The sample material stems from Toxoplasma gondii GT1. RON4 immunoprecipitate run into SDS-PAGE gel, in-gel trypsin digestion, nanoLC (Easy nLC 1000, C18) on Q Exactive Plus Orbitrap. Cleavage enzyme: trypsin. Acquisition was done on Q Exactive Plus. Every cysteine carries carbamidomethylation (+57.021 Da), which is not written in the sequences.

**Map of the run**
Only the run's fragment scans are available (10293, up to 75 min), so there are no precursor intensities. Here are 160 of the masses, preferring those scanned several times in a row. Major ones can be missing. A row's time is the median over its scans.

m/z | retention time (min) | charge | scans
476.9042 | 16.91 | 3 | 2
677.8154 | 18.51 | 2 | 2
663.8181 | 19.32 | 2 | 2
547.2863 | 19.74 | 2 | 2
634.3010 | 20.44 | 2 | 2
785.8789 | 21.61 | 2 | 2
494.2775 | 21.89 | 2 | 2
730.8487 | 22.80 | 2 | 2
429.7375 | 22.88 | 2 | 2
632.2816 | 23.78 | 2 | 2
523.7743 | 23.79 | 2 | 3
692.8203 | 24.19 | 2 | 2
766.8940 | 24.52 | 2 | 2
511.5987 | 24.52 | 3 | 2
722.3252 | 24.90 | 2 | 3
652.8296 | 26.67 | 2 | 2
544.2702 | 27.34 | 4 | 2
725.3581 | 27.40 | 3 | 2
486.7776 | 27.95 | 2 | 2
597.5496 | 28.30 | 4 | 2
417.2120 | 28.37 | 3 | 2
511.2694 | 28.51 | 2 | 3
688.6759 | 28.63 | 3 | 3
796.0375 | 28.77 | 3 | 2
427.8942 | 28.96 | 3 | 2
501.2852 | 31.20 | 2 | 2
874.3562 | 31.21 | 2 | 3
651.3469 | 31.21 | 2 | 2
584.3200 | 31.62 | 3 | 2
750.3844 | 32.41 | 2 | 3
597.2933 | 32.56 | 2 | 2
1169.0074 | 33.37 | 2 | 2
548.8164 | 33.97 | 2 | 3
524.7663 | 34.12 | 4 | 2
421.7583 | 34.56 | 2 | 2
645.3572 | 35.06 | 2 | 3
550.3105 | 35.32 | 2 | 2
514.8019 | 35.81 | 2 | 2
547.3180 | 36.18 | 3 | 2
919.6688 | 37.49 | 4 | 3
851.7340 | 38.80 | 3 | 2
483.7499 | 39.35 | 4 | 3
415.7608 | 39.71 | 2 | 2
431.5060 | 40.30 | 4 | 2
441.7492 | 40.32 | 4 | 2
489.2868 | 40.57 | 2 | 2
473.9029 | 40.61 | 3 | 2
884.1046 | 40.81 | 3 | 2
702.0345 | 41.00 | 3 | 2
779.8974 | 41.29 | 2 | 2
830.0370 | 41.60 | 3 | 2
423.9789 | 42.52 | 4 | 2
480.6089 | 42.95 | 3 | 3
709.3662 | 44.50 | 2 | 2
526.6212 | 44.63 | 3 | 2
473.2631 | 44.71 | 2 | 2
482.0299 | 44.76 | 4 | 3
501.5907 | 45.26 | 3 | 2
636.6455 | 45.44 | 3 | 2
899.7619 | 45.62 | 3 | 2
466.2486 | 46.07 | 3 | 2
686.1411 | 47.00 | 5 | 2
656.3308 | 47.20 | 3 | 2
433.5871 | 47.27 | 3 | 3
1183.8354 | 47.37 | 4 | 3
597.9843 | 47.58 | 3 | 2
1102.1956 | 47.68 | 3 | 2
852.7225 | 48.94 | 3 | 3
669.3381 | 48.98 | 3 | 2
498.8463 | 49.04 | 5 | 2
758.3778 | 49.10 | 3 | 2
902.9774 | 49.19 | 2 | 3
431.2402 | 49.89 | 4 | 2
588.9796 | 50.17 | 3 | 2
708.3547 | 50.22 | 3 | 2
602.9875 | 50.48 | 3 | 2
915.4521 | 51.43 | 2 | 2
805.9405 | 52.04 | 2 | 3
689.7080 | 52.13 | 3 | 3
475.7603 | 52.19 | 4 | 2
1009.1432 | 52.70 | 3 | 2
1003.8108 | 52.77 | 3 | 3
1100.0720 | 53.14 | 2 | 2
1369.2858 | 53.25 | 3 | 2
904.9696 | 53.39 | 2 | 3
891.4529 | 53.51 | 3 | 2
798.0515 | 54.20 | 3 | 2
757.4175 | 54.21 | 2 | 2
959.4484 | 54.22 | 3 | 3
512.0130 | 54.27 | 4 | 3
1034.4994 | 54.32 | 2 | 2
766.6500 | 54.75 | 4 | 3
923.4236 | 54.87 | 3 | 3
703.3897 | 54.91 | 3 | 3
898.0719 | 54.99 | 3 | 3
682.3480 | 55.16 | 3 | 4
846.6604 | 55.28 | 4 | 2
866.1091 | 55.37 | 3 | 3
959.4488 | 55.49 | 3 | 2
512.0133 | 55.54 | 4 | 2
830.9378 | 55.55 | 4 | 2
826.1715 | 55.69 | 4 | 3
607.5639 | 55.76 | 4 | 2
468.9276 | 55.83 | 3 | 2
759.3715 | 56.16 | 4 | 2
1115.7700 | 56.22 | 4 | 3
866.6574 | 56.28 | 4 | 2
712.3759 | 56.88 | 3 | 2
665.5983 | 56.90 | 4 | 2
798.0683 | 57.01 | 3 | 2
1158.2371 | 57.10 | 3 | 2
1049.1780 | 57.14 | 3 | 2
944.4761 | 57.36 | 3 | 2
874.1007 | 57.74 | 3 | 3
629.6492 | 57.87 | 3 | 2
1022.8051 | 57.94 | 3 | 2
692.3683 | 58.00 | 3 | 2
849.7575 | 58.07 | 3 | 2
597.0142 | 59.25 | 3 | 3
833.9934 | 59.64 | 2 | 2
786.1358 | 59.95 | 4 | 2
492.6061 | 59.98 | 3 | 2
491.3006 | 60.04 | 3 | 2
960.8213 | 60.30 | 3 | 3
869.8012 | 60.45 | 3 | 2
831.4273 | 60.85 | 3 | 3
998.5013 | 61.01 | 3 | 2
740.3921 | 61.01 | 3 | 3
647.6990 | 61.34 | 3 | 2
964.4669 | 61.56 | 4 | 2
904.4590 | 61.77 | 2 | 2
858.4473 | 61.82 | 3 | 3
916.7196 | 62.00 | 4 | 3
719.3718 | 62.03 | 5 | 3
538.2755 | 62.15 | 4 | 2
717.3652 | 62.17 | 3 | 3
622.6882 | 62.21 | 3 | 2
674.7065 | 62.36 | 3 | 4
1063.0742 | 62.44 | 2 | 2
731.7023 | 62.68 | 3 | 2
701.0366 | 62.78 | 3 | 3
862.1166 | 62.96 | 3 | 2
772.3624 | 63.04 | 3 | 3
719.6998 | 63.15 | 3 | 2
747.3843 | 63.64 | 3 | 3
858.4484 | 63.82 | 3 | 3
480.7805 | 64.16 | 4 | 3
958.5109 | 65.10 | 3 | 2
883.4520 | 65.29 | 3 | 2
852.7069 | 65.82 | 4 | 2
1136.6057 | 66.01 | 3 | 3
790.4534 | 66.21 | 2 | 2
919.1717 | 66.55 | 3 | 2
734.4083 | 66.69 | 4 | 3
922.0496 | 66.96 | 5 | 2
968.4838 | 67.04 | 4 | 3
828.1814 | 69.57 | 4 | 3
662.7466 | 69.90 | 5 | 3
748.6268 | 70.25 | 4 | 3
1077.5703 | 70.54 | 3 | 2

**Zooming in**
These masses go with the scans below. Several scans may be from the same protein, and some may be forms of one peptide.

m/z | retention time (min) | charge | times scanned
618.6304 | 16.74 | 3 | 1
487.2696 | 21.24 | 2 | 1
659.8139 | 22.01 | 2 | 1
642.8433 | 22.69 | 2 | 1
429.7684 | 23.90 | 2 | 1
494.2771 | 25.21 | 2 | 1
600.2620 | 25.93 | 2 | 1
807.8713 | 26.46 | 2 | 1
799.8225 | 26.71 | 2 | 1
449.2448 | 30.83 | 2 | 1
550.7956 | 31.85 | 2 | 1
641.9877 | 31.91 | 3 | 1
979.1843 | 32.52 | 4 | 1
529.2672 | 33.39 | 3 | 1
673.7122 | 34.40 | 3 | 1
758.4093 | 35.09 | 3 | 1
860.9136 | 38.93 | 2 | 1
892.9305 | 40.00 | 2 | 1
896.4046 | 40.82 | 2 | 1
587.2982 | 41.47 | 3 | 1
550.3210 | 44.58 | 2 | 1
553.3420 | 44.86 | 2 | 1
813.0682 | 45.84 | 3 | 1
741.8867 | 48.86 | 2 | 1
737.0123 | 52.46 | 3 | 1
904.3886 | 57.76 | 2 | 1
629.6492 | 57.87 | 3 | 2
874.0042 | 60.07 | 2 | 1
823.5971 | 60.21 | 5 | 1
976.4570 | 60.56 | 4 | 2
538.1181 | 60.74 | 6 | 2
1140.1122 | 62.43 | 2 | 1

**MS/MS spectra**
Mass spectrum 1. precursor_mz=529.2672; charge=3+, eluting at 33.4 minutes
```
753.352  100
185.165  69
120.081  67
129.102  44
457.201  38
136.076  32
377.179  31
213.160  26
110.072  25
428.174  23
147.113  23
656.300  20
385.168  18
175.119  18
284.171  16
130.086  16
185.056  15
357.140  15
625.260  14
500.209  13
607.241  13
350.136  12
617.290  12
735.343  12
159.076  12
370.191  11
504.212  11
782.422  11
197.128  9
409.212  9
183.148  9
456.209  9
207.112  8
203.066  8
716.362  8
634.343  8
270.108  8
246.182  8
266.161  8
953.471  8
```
Proposed peptide: VIFSDATVPGEGEHK (very high, 99%)
Protein: Putative 5'-3' exoribonuclease (TGGT1_305780, S7UGZ8)
Annotated peaks:
mz,ion
110.07,Imm-H
120.08,Imm-F
129.10,y1-H2O
130.09,y1-NH3
147.11,y1
185.06,int. SD-H2O
185.17,a2
197.13,int. VP
203.07,int. SD
207.11,y3(2+)
213.16,b2
266.16,y2-H2O
284.17,y2
350.14,int. FSD
377.18,y7(2+)
656.30,y6
716.36,b7-H2O
735.34,y7-H2O
753.35,y7
953.47,y9

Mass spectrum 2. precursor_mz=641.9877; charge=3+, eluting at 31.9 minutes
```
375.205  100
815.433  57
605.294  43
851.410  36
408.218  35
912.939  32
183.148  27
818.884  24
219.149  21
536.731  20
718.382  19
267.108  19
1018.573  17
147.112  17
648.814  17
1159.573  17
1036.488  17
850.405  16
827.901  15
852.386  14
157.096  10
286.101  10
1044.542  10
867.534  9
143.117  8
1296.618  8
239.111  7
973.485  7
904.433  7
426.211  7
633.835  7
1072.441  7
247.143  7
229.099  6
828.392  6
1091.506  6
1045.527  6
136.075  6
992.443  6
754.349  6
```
Proposed peptide: VGIEQTHDAGTPITEPMK (very high, 99%)
Protein: Superoxide dismutase (TGGT1_316310, A0A125YQN9)
Annotated peaks:
mz,ion
147.11,y1
157.10,b2
229.10,int. PM
239.11,int. TH
375.21,y3
408.22,y7(2+)
605.29,y5
648.81,y12(2+)
718.38,y6
815.43,y7
818.88,y15-H2O(2+)
904.43,y17-NH3(2+)
912.94,y17(2+)
973.49,y9
1044.54,y10
1091.51,b11-H2O
1159.57,y11
1296.62,y12

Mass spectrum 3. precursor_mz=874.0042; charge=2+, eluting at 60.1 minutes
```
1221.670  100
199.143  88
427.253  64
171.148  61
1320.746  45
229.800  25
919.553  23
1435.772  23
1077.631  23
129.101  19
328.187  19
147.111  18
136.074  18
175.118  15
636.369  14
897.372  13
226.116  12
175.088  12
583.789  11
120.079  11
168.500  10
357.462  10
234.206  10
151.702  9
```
Proposed peptide: VVLDVGSGTGILSLFAAK (high, 90%)
Protein: Histone arginine methyltransferase PRMT1 (TGGT1_219520, A0A125YYW7)
Annotated peaks:
mz,ion
120.08,Imm-F
129.10,y1-H2O
147.11,y1
171.15,a2
199.14,b2
328.19,int. VLD
427.25,b4
636.37,y6
919.55,y9
1077.63,y11
1221.67,y13
1320.75,y14
1435.77,y15

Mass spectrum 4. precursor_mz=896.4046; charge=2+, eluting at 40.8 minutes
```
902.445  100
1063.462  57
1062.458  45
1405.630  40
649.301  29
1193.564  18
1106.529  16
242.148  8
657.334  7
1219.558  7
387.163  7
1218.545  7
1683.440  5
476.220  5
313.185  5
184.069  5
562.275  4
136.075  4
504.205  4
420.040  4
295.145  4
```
Proposed peptide: GTNNPDSGFPGVSWNSR (high, 90%)
Protein: AP2 domain transcription factor AP2XI-3 (TGGT1_310950, S7UT71)
Annotated peaks:
mz,ion
387.16,b4
504.21,int. PDSGF
562.28,y4
649.30,y5
902.45,y8
1106.53,y10
1193.56,y11
1405.63,y13

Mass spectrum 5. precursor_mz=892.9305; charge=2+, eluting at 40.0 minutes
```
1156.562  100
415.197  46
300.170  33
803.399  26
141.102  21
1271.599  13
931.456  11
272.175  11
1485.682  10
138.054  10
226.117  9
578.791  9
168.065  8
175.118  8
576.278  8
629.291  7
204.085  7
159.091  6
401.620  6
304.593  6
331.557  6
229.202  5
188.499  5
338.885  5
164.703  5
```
Proposed peptide: LWDVDPQQGGISEANR (very high, 99%)
Protein: Importin-beta N-terminal domain-containing protein (TGGT1_253730, S7VVD4)
Annotated peaks:
mz,ion
159.09,Imm-W
175.12,y1
226.12,int. PQ
272.18,a2
300.17,b2
415.20,b3
576.28,y5
578.79,y11(2+)
629.29,b5
803.40,y8
931.46,y9
1156.56,y11
1271.60,y12
1485.68,y14

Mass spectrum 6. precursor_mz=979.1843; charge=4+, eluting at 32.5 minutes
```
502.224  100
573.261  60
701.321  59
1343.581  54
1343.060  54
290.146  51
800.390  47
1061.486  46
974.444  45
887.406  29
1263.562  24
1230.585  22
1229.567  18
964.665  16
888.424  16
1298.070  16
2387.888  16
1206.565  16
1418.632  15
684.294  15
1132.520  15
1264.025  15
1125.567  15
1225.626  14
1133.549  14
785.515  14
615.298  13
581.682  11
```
Proposed peptide: EAVVDRTPEQVCSACGAVGHSAENCPASSSVQAPDDR (high, 90%)
Protein: Putative 5'-3' exoribonuclease (TGGT1_305780, S7UGZ8)
Annotated peaks:
mz,ion
290.15,y2
502.22,y4
573.26,y5
615.30,y12(2+)
684.29,y6-NH3
701.32,y6
800.39,y7
887.41,y8
974.44,y9
1061.49,y10
1125.57,b10
1132.52,y11
1229.57,y12
1343.06,b25(2+)
1418.63,b27-NH3(2+)

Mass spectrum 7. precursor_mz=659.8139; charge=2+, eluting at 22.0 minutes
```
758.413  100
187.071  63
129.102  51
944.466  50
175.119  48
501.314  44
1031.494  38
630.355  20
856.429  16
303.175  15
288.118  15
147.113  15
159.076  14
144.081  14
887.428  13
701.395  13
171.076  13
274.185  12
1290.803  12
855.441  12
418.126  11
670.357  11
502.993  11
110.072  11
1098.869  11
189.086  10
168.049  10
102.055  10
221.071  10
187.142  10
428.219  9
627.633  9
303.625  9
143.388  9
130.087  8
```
Proposed peptide: GETSGEGAEGAVVR (very high, 99%)
Protein: Putative 5'-3' exoribonuclease (TGGT1_305780, S7UGZ8)
Annotated peaks:
mz,ion
102.06,Imm-E
159.08,a2
171.08,int. TS-H2O
175.12,y1
187.07,b2
189.09,int. TS
274.19,y2
288.12,b3
501.31,y5
630.36,y6
701.40,y7
758.41,y8
944.47,y10
1031.49,y11

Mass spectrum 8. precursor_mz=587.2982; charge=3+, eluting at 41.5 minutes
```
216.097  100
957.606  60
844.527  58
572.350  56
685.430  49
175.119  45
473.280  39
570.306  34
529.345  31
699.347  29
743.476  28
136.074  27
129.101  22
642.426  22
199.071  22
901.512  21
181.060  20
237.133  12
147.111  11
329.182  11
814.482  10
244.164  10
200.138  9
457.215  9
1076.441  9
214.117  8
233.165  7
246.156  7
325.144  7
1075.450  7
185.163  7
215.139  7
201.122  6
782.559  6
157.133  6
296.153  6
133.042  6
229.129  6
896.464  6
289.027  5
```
Proposed peptide: HVYGIECSEIVNIAR (very high, 99%)
Protein: Histone arginine methyltransferase PRMT1 (TGGT1_219520, A0A125YYW7)
Annotated peaks:
mz,ion
133.04,Imm-C(cam)
136.07,Imm-Y
175.12,y1
214.12,int. VN
229.13,y2-NH3
237.13,b2
246.16,y2
457.22,b4
473.28,y4
570.31,b5
572.35,y5
685.43,y6
699.35,b6
814.48,y7
901.51,y8
1075.45,b9

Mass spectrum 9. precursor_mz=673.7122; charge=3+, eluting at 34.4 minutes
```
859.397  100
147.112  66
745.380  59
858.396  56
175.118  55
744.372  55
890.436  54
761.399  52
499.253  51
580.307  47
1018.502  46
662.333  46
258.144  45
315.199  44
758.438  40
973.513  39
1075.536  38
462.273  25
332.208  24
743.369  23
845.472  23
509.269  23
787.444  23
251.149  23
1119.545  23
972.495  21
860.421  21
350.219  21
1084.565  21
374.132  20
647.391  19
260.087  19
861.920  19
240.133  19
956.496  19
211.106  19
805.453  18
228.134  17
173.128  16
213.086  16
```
Proposed peptide: HLVPTVASLQQSPSVAEKK (high, 90%)
Protein: Importin-beta N-terminal domain-containing protein (TGGT1_253730, S7VVD4)
Annotated peaks:
mz,ion
147.11,y1
240.13,int. VAS-H2O
251.15,b2
258.14,int. VAS
332.21,b3-H2O
350.22,b3
647.39,b6
758.44,y7
787.44,b8-H2O
805.45,b8
845.47,y8
956.50,y9-NH3
973.51,y9
1084.57,y10-NH3
Apparently also in the isolation window: SGDNLDYASFQK, 2+, precursor 672.81. Ions: b3 260.09, b4 374.13, y4 509.27, y5 580.31, y6 743.37, y7 858.40

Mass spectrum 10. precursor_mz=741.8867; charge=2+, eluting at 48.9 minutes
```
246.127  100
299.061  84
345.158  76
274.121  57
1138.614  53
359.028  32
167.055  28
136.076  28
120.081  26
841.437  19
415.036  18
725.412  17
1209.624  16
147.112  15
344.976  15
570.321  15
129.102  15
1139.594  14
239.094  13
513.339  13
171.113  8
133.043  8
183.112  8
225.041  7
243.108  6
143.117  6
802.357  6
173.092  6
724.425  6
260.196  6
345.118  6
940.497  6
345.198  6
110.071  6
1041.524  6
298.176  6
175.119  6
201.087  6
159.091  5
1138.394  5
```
Proposed peptide: CLAPTVVGDFYLK (very high, 99%)
Protein: deoxyhypusine synthase (TGGT1_235620, S7URL0)
Annotated peaks:
mz,ion
120.08,Imm-F
129.10,y1-H2O
133.04,a1
136.08,Imm-Y
147.11,y1
246.13,a2
260.20,y2
274.12,b2
298.18,int. PTV
345.16,b3
570.32,y4
841.44,y7
940.50,y8
1138.61,y10

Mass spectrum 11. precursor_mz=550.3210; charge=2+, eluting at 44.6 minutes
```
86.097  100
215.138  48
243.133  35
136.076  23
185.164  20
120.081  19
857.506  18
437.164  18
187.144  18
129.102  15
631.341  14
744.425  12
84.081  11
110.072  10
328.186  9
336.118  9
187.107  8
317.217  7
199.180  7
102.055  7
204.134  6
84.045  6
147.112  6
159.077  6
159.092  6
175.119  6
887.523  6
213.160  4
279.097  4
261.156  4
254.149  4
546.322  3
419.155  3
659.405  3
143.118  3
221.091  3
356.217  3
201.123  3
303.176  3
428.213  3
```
Proposed peptide: LELLDQALGK (very high, 99%)
Protein: Uncharacterized protein (TGGT1_233890, S7WK16)
Annotated peaks:
mz,ion
84.05,Imm-E-H2O
84.08,Imm-K-NH3
86.10,Imm-L/I
102.06,Imm-E
129.10,y1-H2O
147.11,y1
187.11,y2-NH3
204.13,y2
215.14,a2
243.13,b2
317.22,y3
356.22,b3
428.21,int. LDQA
631.34,y6
744.43,y7
857.51,y8

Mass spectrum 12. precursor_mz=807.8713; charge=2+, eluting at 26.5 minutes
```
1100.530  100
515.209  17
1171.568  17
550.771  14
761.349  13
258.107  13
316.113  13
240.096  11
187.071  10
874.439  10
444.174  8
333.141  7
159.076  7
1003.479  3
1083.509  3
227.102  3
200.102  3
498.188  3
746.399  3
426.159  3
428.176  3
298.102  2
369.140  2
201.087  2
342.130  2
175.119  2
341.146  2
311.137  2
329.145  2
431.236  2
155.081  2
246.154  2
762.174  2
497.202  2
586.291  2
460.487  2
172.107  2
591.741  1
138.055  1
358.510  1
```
Proposed peptide: DAEQAPELSNENAAR (very high, 99%)
Protein: Putative 5'-3' exoribonuclease (TGGT1_305780, S7UGZ8)
Annotated peaks:
mz,ion
159.08,a2
172.11,int. QA-CO
175.12,y1
187.07,b2
200.10,int. QA
201.09,int. AE
227.10,int. PE
240.10,int. EQ-H2O
246.15,y2
258.11,int. EQ
298.10,b3-H2O
311.14,int. AEQ-H2O
316.11,b3
329.15,int. AEQ
426.16,b4-H2O
431.24,y4
444.17,b4
497.20,b5-H2O
498.19,b5-NH3
515.21,b5
550.77,y10(2+)
586.29,y11(2+)
761.35,y7
874.44,y8
1003.48,y9
1083.51,y10-NH3
1100.53,y10
1171.57,y11

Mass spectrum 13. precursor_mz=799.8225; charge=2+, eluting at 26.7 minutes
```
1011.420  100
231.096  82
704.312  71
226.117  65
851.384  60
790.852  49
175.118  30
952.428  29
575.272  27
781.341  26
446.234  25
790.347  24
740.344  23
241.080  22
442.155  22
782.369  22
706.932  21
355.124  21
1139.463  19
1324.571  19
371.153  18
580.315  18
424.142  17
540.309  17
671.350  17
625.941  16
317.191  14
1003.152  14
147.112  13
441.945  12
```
Proposed peptide: EENSQCFEEEAAR (very high, 99%)
Protein: Putative 5'-3' exoribonuclease (TGGT1_305780, S7UGZ8)
Annotated peaks:
mz,ion
175.12,y1
231.10,a2
241.08,b2-H2O
317.19,y3
355.12,b3-H2O
442.16,b4-H2O
446.23,y4
575.27,y5
704.31,y6
851.38,y7
1011.42,y8
1139.46,y9

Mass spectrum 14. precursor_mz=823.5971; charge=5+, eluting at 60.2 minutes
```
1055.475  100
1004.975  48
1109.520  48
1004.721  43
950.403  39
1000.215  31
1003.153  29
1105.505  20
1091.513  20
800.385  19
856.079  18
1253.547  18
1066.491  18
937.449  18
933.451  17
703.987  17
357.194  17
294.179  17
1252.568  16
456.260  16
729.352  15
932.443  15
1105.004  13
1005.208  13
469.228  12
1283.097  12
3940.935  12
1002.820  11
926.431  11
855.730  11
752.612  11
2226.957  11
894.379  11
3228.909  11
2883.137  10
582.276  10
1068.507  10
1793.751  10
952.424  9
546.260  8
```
Proposed peptide: VGIEQTHDAGTPITEPMKVPLLCCDVWEHAYYLDR (high, 90%)
Protein: Superoxide dismutase (TGGT1_316310, A0A125YQN9)
Annotated peaks:
mz,ion
357.19,int. PMK
456.26,int. PMKV
469.23,y7(2+)
546.26,b11-H2O(2+)
703.99,y16(3+)
729.35,y5
800.39,y6
855.73,y20(3+)
932.44,y22(3+)
933.45,b9-H2O
937.45,y7
950.40,y14(2+)
1055.48,y16(2+)
1066.49,y8
1091.51,b11-H2O
1105.00,y17(2+)
1105.51,b29(3+)
1109.52,b11
1252.57,y9
1283.10,y20(2+)

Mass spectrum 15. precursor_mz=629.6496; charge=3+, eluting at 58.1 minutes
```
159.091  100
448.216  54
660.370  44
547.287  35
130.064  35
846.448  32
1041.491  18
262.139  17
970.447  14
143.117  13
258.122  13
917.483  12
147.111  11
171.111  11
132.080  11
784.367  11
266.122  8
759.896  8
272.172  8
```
Proposed peptide: VAAGHFGSGWAWLVWDK (very high, 99%)
Protein: Superoxide dismutase (TGGT1_316310, A0A125YQN9)
Annotated peaks:
mz,ion
143.12,a2
147.11,y1
159.09,Imm-W
171.11,b2
258.12,int. WA
262.14,y2
266.12,int. AGH
448.22,y3
547.29,y4
660.37,y5
784.37,b9
846.45,y6
917.48,y7
970.45,b10
1041.49,b11

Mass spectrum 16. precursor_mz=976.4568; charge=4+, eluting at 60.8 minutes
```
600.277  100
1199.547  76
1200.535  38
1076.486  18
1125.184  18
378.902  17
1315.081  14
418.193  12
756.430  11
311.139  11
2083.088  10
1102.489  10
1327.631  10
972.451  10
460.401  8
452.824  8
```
Proposed peptide: TSTGAIFNNAAQVWNHTFYFSSMKPPMSGGGGEPTGR (low, 60%)
Protein: Superoxide dismutase (TGGT1_316310, A0A125YQN9), if the peptide is right
Annotated peaks:
mz,ion
311.14,int. FY
418.19,b5
600.28,y13(2+)
972.45,b18-NH3(2+)
1102.49,y12
1199.55,y13
1327.63,y14

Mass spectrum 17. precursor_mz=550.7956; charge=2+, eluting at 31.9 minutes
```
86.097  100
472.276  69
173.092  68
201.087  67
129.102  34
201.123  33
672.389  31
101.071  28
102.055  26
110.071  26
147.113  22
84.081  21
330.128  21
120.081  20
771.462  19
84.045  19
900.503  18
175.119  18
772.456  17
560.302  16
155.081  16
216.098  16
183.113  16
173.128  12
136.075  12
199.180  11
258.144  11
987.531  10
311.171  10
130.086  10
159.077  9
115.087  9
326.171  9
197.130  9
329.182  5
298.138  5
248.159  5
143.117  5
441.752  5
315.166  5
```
Proposed peptide: AEEVSLPVEK (very high, 99%)
Protein: Histone arginine methyltransferase PRMT1 (TGGT1_219520, A0A125YYW7)
Annotated peaks:
mz,ion
84.05,Imm-E-H2O
84.08,Imm-K-NH3
86.10,Imm-L/I
102.06,Imm-E
129.10,y1-H2O
130.09,y1-NH3
147.11,y1
173.09,a2
173.13,int. SL-CO
183.11,int. SL-H2O
197.13,int. PV
201.09,b2
201.12,int. SL
258.14,y2-H2O
326.17,int. PVE
330.13,b3
441.75,y8-H2O(2+)
472.28,y4
672.39,y6
771.46,y7
900.50,y8

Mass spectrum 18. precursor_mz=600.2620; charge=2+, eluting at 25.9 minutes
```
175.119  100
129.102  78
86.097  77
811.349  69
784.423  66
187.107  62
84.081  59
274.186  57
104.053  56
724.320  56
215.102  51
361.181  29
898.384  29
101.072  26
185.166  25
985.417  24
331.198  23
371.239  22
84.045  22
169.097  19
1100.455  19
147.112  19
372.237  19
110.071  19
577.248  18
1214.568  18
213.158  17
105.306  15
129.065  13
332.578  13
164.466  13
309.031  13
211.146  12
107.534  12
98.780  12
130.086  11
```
Proposed peptide: VDSSSFTDEGR (very high, 99%)
Protein: Uncharacterized protein (TGGT1_282090, S7UVQ2)
Annotated peaks:
mz,ion
84.05,Imm-E-H2O
175.12,y1
187.11,a2
215.10,b2
361.18,y3
577.25,y5
724.32,b7
811.35,y7
898.38,y8
985.42,y9
1100.46,y10

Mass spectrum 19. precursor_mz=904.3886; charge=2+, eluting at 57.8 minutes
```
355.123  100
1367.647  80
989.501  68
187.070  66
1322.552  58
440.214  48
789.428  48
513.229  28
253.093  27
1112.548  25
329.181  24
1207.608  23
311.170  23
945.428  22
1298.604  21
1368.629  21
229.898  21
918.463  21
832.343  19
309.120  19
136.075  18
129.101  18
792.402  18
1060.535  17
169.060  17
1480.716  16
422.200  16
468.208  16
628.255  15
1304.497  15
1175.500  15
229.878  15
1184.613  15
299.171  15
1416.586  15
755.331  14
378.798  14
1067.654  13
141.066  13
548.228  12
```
Proposed peptide: EGEGLFDDLGFDHDEL (high, 90%)
Protein: MIR domain-containing protein (TGGT1_228630, S7W631)
Annotated peaks:
mz,ion
169.06,b2-H2O
187.07,b2
355.12,b4-H2O
468.21,b5-H2O
513.23,y4
628.26,y5
832.34,y7
945.43,y8
1322.55,y11
Apparently also in the isolation window: LSQICFAAEAAEMIVR, 2+, precursor 904.95. Ions: b3 329.18, y7 789.43, y8 918.46, y9 989.50, y10 1060.54, y11 1207.61, y12 1367.65, y13 1480.72

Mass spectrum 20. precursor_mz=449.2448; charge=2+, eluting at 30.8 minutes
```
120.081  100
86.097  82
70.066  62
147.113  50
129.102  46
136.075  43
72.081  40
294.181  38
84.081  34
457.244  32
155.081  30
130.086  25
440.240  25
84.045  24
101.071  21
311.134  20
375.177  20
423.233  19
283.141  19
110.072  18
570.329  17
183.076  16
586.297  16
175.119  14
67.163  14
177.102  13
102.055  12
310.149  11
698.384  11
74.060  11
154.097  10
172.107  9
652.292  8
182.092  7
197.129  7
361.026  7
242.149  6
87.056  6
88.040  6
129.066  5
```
Proposed peptide: QAGAIYFK (very high, 99%)
Protein: Importin-beta N-terminal domain-containing protein (TGGT1_253730, S7VVD4)
Annotated peaks:
mz,ion
84.05,Imm-Q-NH3
84.08,Imm-K-NH3
86.10,Imm-L/I
101.07,a1
120.08,Imm-F
129.07,int. AG
129.10,y1-H2O
130.09,y1-NH3
136.08,Imm-Y
147.11,y1
172.11,a2
182.09,b2-H2O
183.08,b2-NH3
242.15,int. GAI
294.18,y2
310.15,b4-H2O
311.13,b4-NH3
423.23,b5-H2O
440.24,prec-H2O(2+)
457.24,y3
570.33,y4
586.30,b6-H2O
698.38,y6

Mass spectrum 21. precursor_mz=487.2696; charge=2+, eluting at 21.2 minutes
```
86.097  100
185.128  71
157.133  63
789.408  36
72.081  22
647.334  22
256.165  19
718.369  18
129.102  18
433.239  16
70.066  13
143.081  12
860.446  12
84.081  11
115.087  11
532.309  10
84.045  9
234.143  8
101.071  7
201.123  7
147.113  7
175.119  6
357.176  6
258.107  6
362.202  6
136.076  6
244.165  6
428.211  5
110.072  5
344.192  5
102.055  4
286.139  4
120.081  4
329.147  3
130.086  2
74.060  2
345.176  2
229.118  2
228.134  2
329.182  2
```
Proposed peptide: LAAADVAQSK (very high, 99%)
Protein: Importin-beta N-terminal domain-containing protein (TGGT1_253730, S7VVD4)
Annotated peaks:
mz,ion
72.08,Imm-V
84.05,Imm-Q-NH3
84.08,Imm-K-NH3
86.10,Imm-L/I
101.07,Imm-Q
115.09,int. AA-CO
129.10,y1-H2O
130.09,y1-NH3
143.08,int. AA
147.11,y1
157.13,a2
185.13,b2
234.14,y2
256.17,b3
258.11,int. AAD
286.14,int. ADV
329.15,int. AAAD
344.19,y3-H2O
345.18,y3-NH3
357.18,int. AADV
362.20,y3
433.24,y4
532.31,y5
647.33,y6
718.37,y7
789.41,y8
860.45,y9

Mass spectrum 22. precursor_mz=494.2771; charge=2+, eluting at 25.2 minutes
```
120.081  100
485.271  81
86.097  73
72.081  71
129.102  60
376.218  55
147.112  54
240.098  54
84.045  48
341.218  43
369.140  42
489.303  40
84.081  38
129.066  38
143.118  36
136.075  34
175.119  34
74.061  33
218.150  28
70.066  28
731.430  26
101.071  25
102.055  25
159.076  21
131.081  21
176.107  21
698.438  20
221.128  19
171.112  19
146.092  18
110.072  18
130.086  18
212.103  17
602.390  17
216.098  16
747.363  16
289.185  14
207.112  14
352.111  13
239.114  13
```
Proposed peptide: QQELLSAAK (very high, 99%)
Protein: Putative 5'-3' exoribonuclease (TGGT1_305780, S7UGZ8)
Annotated peaks:
mz,ion
84.05,Imm-E-H2O
84.08,Imm-K-NH3
86.10,Imm-L/I
101.07,a1
102.06,Imm-E
129.10,y1-H2O
130.09,y1-NH3
147.11,y1
218.15,y2
239.11,b2-H2O
240.10,b2-NH3
289.19,y3
369.14,b3-NH3
376.22,y4
485.27,prec-H2O(2+)
489.30,y5
602.39,y6
731.43,y7

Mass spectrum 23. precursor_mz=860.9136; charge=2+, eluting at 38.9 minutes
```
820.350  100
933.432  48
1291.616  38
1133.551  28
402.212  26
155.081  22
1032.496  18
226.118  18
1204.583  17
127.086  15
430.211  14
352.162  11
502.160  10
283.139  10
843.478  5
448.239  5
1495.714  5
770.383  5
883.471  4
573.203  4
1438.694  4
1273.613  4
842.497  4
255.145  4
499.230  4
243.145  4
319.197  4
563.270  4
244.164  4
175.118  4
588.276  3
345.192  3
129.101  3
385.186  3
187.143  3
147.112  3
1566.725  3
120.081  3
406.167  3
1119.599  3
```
Proposed peptide: GPAGFSATVLPCDEATK (very high, 99%)
Protein: Histone arginine methyltransferase PRMT1 (TGGT1_219520, A0A125YYW7)
Annotated peaks:
mz,ion
120.08,Imm-F
127.09,a2
129.10,y1-H2O
147.11,y1
155.08,b2
226.12,b3
255.15,a4
283.14,b4
319.20,y3
402.21,a5
430.21,b5
448.24,y4
499.23,b6-H2O
502.16,int. PCDE
563.27,y5
588.28,b7
770.38,b9-H2O
820.35,y7
883.47,b10-H2O
933.43,y8
1032.50,y9
1133.55,y10
1204.58,y11
1291.62,y12
1438.69,y13
1495.71,y14
1566.73,y15

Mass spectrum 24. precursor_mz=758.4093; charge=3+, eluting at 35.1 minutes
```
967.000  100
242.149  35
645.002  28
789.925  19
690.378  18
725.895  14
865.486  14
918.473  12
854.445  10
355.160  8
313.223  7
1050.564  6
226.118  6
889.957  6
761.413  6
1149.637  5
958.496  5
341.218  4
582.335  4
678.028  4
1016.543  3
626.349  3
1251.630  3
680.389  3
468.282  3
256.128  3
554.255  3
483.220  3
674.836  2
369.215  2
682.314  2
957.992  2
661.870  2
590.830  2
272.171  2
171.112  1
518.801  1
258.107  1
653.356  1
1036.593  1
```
Proposed peptide: AGIVPGAEGAAGAAGSPGAAALQRPR (very high, 99%)
Protein: AP2 domain transcription factor AP2XI-3 (TGGT1_310950, S7UT71)
Annotated peaks:
mz,ion
171.11,int. GI
226.12,int. PGA
242.15,b3
258.11,int. GAE
272.17,y2
313.22,a4
341.22,b4
355.16,int. PGAE
483.22,int. PGAEGA
518.80,y10(2+)
590.83,y12(2+)
626.35,y13(2+)
653.36,y14-NH3(2+)
661.87,y14(2+)
678.03,y23(3+)
690.38,y15(2+)
725.90,y16(2+)
761.41,y17(2+)
789.93,y18(2+)
854.45,y19(2+)
889.96,y20(2+)
918.47,y21(2+)
957.99,y22-H2O(2+)
958.50,y22-NH3(2+)
967.00,y22(2+)
1016.54,y23(2+)
1036.59,y10

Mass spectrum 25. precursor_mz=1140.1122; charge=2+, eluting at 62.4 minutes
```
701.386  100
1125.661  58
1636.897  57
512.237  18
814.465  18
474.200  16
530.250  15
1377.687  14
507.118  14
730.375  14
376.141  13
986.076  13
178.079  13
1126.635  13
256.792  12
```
Proposed peptide: IAETDLPLDWPTLLPELSQK (high, 90%)
Protein: Importin-beta N-terminal domain-containing protein (TGGT1_253730, S7VVD4)
Annotated peaks:
mz,ion
512.24,b5-H2O
530.25,b5
701.39,y6
814.47,y7
1125.66,y10
1636.90,y14

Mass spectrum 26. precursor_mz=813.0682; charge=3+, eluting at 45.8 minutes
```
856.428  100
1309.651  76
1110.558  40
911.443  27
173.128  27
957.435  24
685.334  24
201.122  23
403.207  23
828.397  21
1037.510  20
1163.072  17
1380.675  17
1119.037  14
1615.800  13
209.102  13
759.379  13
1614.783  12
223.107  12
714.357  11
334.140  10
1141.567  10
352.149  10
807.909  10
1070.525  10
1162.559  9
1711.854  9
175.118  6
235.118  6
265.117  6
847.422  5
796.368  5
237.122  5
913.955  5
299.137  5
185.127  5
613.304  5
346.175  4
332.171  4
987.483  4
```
Proposed peptide: ISYTFNPPHAPAAIENTQFYR (very high, 99%)
Protein: Histone arginine methyltransferase PRMT1 (TGGT1_219520, A0A125YYW7)
Annotated peaks:
mz,ion
173.13,a2
175.12,y1
185.13,int. AI
201.12,b2
209.10,int. HA
235.12,int. PH
237.12,int. YT-CO
265.12,int. YT
332.17,int. PPH
334.14,int. SYT-H2O
346.18,b3-H2O
352.15,int. SYT
403.21,int. PPHA
613.30,y4
714.36,y5
759.38,y13(2+)
807.91,y14(2+)
828.40,y6
847.42,y15-H2O(2+)
856.43,y15(2+)
957.44,y7
1037.51,y18(2+)
1070.53,y8
1119.04,y19(2+)
1141.57,y9
1162.56,y20(2+)
1309.65,y11
1380.68,y12
1614.78,y14
1615.80,y14 iso1
1711.85,y15

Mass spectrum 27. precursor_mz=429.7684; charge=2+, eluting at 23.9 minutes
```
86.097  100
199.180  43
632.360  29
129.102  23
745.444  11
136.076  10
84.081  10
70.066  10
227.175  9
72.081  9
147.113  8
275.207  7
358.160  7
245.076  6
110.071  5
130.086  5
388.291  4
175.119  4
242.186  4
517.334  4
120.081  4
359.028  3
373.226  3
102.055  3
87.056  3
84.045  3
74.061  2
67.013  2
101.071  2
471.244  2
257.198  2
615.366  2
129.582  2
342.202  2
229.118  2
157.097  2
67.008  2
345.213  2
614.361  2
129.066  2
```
Proposed peptide: LLDEIKK (very high, 99%)
Protein: Superoxide dismutase (TGGT1_316310, A0A125YQN9)
Annotated peaks:
mz,ion
84.05,Imm-E-H2O
84.08,Imm-K-NH3
86.10,Imm-L/I
102.06,Imm-E
129.10,y1-H2O
130.09,y1-NH3
147.11,y1
199.18,a2
227.18,b2
229.12,int. LD
242.19,int. IK
245.08,int. DE
257.20,y2-H2O
275.21,y2
342.20,b3
358.16,int. LDE
373.23,y6(2+)
388.29,y3
471.24,b4
517.33,y4
632.36,y5
745.44,y6

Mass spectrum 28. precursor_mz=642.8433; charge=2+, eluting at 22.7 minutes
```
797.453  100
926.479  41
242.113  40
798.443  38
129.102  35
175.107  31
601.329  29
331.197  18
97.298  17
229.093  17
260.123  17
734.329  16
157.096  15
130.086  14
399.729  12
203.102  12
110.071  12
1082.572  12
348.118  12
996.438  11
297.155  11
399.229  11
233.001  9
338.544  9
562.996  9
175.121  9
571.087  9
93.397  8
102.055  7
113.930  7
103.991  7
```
Proposed peptide: TTGVEPVAGTQPK (high, 90%)
Protein: Transcription initiation factor TFIID complex subunit TAF8 (TGGT1_313810, S7UTJ9)
Annotated peaks:
mz,ion
102.06,Imm-E
129.10,y1-H2O
130.09,y1-NH3
157.10,int. GV
175.11,a2
203.10,b2
242.11,b3-H2O
260.12,b3
399.23,y8(2+)
601.33,y6
797.45,y8
1082.57,y11

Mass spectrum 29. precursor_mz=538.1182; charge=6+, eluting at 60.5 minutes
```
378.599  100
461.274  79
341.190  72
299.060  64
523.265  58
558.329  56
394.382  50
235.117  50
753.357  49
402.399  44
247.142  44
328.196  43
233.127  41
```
Proposed peptide: VFTLPPLPYAHDALAPHISSETLQFHHGK (low, 60%)
Protein: Superoxide dismutase (TGGT1_316310, A0A125YQN9), if the peptide is right
Annotated peaks:
mz,ion
247.14,b2
341.19,y3
461.27,b4
558.33,b5

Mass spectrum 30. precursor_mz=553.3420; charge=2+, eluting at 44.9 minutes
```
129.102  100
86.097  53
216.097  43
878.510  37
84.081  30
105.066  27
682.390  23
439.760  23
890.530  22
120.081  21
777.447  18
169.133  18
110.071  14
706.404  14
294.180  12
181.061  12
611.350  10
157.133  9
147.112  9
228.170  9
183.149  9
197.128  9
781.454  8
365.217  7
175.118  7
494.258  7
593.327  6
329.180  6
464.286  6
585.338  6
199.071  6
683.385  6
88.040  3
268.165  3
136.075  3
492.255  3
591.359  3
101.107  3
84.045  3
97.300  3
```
Proposed peptide: KVPVAFGLFK (very high, 99%)
Protein: EF-1 guanine nucleotide exchange domain-containing protein (TGGT1_219140, A0A125YHV0)
Annotated peaks:
mz,ion
84.08,Imm-K-NH3
86.10,Imm-L/I
101.11,a1
120.08,Imm-F
129.10,y1-H2O
147.11,y1
228.17,b2
268.17,int. PVA
294.18,y2
439.76,y8(2+)
464.29,y4
585.34,int. PVAFGL
611.35,y5
682.39,y6
781.45,y7
878.51,y8

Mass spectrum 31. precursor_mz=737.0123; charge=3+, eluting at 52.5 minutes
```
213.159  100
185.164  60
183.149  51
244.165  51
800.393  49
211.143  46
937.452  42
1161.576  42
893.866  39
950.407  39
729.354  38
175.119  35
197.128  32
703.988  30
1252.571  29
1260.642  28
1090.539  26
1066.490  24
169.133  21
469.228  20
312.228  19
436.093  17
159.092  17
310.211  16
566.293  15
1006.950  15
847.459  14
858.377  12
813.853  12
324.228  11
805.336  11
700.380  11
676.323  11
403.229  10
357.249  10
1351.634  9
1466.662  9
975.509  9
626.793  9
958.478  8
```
Relative to scan 14, the neutral mass is about 1904.93 Da lighter. Recurring here: that scan's y5, y6, y7, y7(2+), y8, y9, y14(2+) and y16(3+).
Proposed peptide: VPLLCCDVWEHAYYLDR (very high, 99%)
Protein: Superoxide dismutase (TGGT1_316310, A0A125YQN9)
Annotated peaks:
mz,ion
159.09,Imm-W
169.13,a2
175.12,y1
183.15,int. PL-CO
197.13,b2
211.14,int. PL
310.21,b3
324.23,int. PLL
403.23,y3
436.09,int. CCD
469.23,y7(2+)
566.29,y4
626.79,y9(2+)
676.32,y10(2+)
703.99,y16(3+)
729.35,y5
800.39,y6
805.34,y12-NH3(2+)
813.85,y12(2+)
858.38,b7
893.87,y13(2+)
937.45,y7
950.41,y14(2+)
1006.95,y15(2+)
1066.49,y8
1252.57,y9
1351.63,y10
1466.66,y11
Apparently also in the isolation window: VLVADQFDDLLPK, 2+, precursor 736.90. Ions: b2 213.16, y2 244.17, b3 312.23, y3 357.25, y6 700.38, y7 847.46, y8 975.51, y9 1090.54, y10 1161.58, y11 1260.64

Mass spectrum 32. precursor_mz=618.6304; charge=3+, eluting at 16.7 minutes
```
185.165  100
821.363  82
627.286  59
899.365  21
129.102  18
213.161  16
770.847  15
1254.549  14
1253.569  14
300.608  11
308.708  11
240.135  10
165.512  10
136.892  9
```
Proposed peptide: IVTSAEPEKSDSSSSSSR (low, 60%)
Protein: Uncharacterized protein (TGGT1_282090, S7UVQ2), if the peptide is right
Annotated peaks:
mz,ion
185.17,a2
213.16,b2
627.29,y12(2+)
770.85,y15(2+)
821.36,y16(2+)
899.37,y9
1253.57,y12

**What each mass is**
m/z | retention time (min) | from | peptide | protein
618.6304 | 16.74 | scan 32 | IVTSAEPEKSDSSSSSSR (uncertain) | Uncharacterized protein (S7UVQ2), if the peptide is right
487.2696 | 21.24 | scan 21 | LAAADVAQSK | Importin-beta N-terminal domain-containing protein (S7VVD4)
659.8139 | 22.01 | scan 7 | GETSGEGAEGAVVR | Putative 5'-3' exoribonuclease (S7UGZ8)
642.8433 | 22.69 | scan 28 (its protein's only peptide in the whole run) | TTGVEPVAGTQPK | Transcription initiation factor TFIID complex subunit TAF8 (S7UTJ9) (rests on one peptide)
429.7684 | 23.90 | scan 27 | LLDEIKK | Superoxide dismutase (A0A125YQN9)
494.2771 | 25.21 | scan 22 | QQELLSAAK | Putative 5'-3' exoribonuclease (S7UGZ8)
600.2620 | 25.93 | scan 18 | VDSSSFTDEGR | Uncharacterized protein (S7UVQ2)
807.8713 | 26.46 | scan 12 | DAEQAPELSNENAAR | Putative 5'-3' exoribonuclease (S7UGZ8)
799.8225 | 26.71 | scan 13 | EENSQCFEEEAAR | Putative 5'-3' exoribonuclease (S7UGZ8)
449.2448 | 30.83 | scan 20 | QAGAIYFK | Importin-beta N-terminal domain-containing protein (S7VVD4)
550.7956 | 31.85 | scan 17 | AEEVSLPVEK | Histone arginine methyltransferase PRMT1 (A0A125YYW7)
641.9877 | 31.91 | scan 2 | VGIEQTHDAGTPITEPMK | Superoxide dismutase (A0A125YQN9)
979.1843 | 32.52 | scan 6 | EAVVDRTPEQVCSACGAVGHSAENCPASSSVQAPDDR | Putative 5'-3' exoribonuclease (S7UGZ8)
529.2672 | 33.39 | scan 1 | VIFSDATVPGEGEHK | Putative 5'-3' exoribonuclease (S7UGZ8)
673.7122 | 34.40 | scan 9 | HLVPTVASLQQSPSVAEKK | Importin-beta N-terminal domain-containing protein (S7VVD4)
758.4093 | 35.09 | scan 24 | AGIVPGAEGAAGAAGSPGAAALQRPR | AP2 domain transcription factor AP2XI-3 (S7UT71)
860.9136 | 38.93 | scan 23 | GPAGFSATVLPCDEATK | Histone arginine methyltransferase PRMT1 (A0A125YYW7)
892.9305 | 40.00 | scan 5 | LWDVDPQQGGISEANR | Importin-beta N-terminal domain-containing protein (S7VVD4)
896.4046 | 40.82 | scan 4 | GTNNPDSGFPGVSWNSR | AP2 domain transcription factor AP2XI-3 (S7UT71)
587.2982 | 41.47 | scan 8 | HVYGIECSEIVNIAR | Histone arginine methyltransferase PRMT1 (A0A125YYW7)
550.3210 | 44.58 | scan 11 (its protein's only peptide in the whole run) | LELLDQALGK | Uncharacterized protein (S7WK16) (rests on one peptide)
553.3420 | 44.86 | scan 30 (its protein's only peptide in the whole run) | KVPVAFGLFK | EF-1 guanine nucleotide exchange domain-containing protein (A0A125YHV0) (rests on one peptide)
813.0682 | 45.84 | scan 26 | ISYTFNPPHAPAAIENTQFYR | Histone arginine methyltransferase PRMT1 (A0A125YYW7)
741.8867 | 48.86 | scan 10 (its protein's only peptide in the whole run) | CLAPTVVGDFYLK | deoxyhypusine synthase (S7URL0) (rests on one peptide)
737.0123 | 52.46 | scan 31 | VPLLCCDVWEHAYYLDR | Superoxide dismutase (A0A125YQN9)
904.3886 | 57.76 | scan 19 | EGEGLFDDLGFDHDEL | MIR domain-containing protein (S7W631)
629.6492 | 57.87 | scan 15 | VAAGHFGSGWAWLVWDK | Superoxide dismutase (A0A125YQN9)
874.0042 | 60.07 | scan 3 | VVLDVGSGTGILSLFAAK | Histone arginine methyltransferase PRMT1 (A0A125YYW7)
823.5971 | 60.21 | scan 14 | VGIEQTHDAGTPITEPMKVPLLCCDVWEHAYYLDR | Superoxide dismutase (A0A125YQN9)
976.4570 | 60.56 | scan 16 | TSTGAIFNNAAQVWNHTFYFSSMKPPMSGGGGEPTGR (uncertain) | Superoxide dismutase (A0A125YQN9), if the peptide is right
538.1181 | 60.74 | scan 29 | VFTLPPLPYAHDALAPHISSETLQFHHGK (uncertain) | Superoxide dismutase (A0A125YQN9), if the peptide is right
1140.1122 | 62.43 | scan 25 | IAETDLPLDWPTLLPELSQK | Importin-beta N-terminal domain-containing protein (S7VVD4)

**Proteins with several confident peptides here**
- Scans 1, 6, 7, 12, 13 and 22: 6 peptides of Putative 5'-3' exoribonuclease (TGGT1_305780, S7UGZ8). These scans cover residues 213-227, 273-309, 474-482, 502-516 and 570-596 of its 1239 residues.
- Scans 2, 14, 15, 27 and 31: 5 peptides of Superoxide dismutase (TGGT1_316310, A0A125YQN9). These scans cover residues 96-102, 117-133 and 138-172 of its 201 residues. Scans 16 and 29 may belong here too.
- Scans 3, 8, 17, 23 and 26: 5 peptides of Histone arginine methyltransferase PRMT1 (TGGT1_219520, A0A125YYW7). These scans cover residues 35-51, 110-127, 132-146, 165-174 and 370-390 of its 392 residues.
- Scans 4 and 24: 2 peptides of AP2 domain transcription factor AP2XI-3 (TGGT1_310950, S7UT71). These scans cover residues 980-1005 and 1020-1036 of its 1399 residues.
- Scans 5, 9, 20, 21 and 25: 5 peptides of Importin-beta N-terminal domain-containing protein (TGGT1_253730, S7VVD4). These scans cover residues 73-80, 86-101, 132-170 and 997-1006 of its 1049 residues.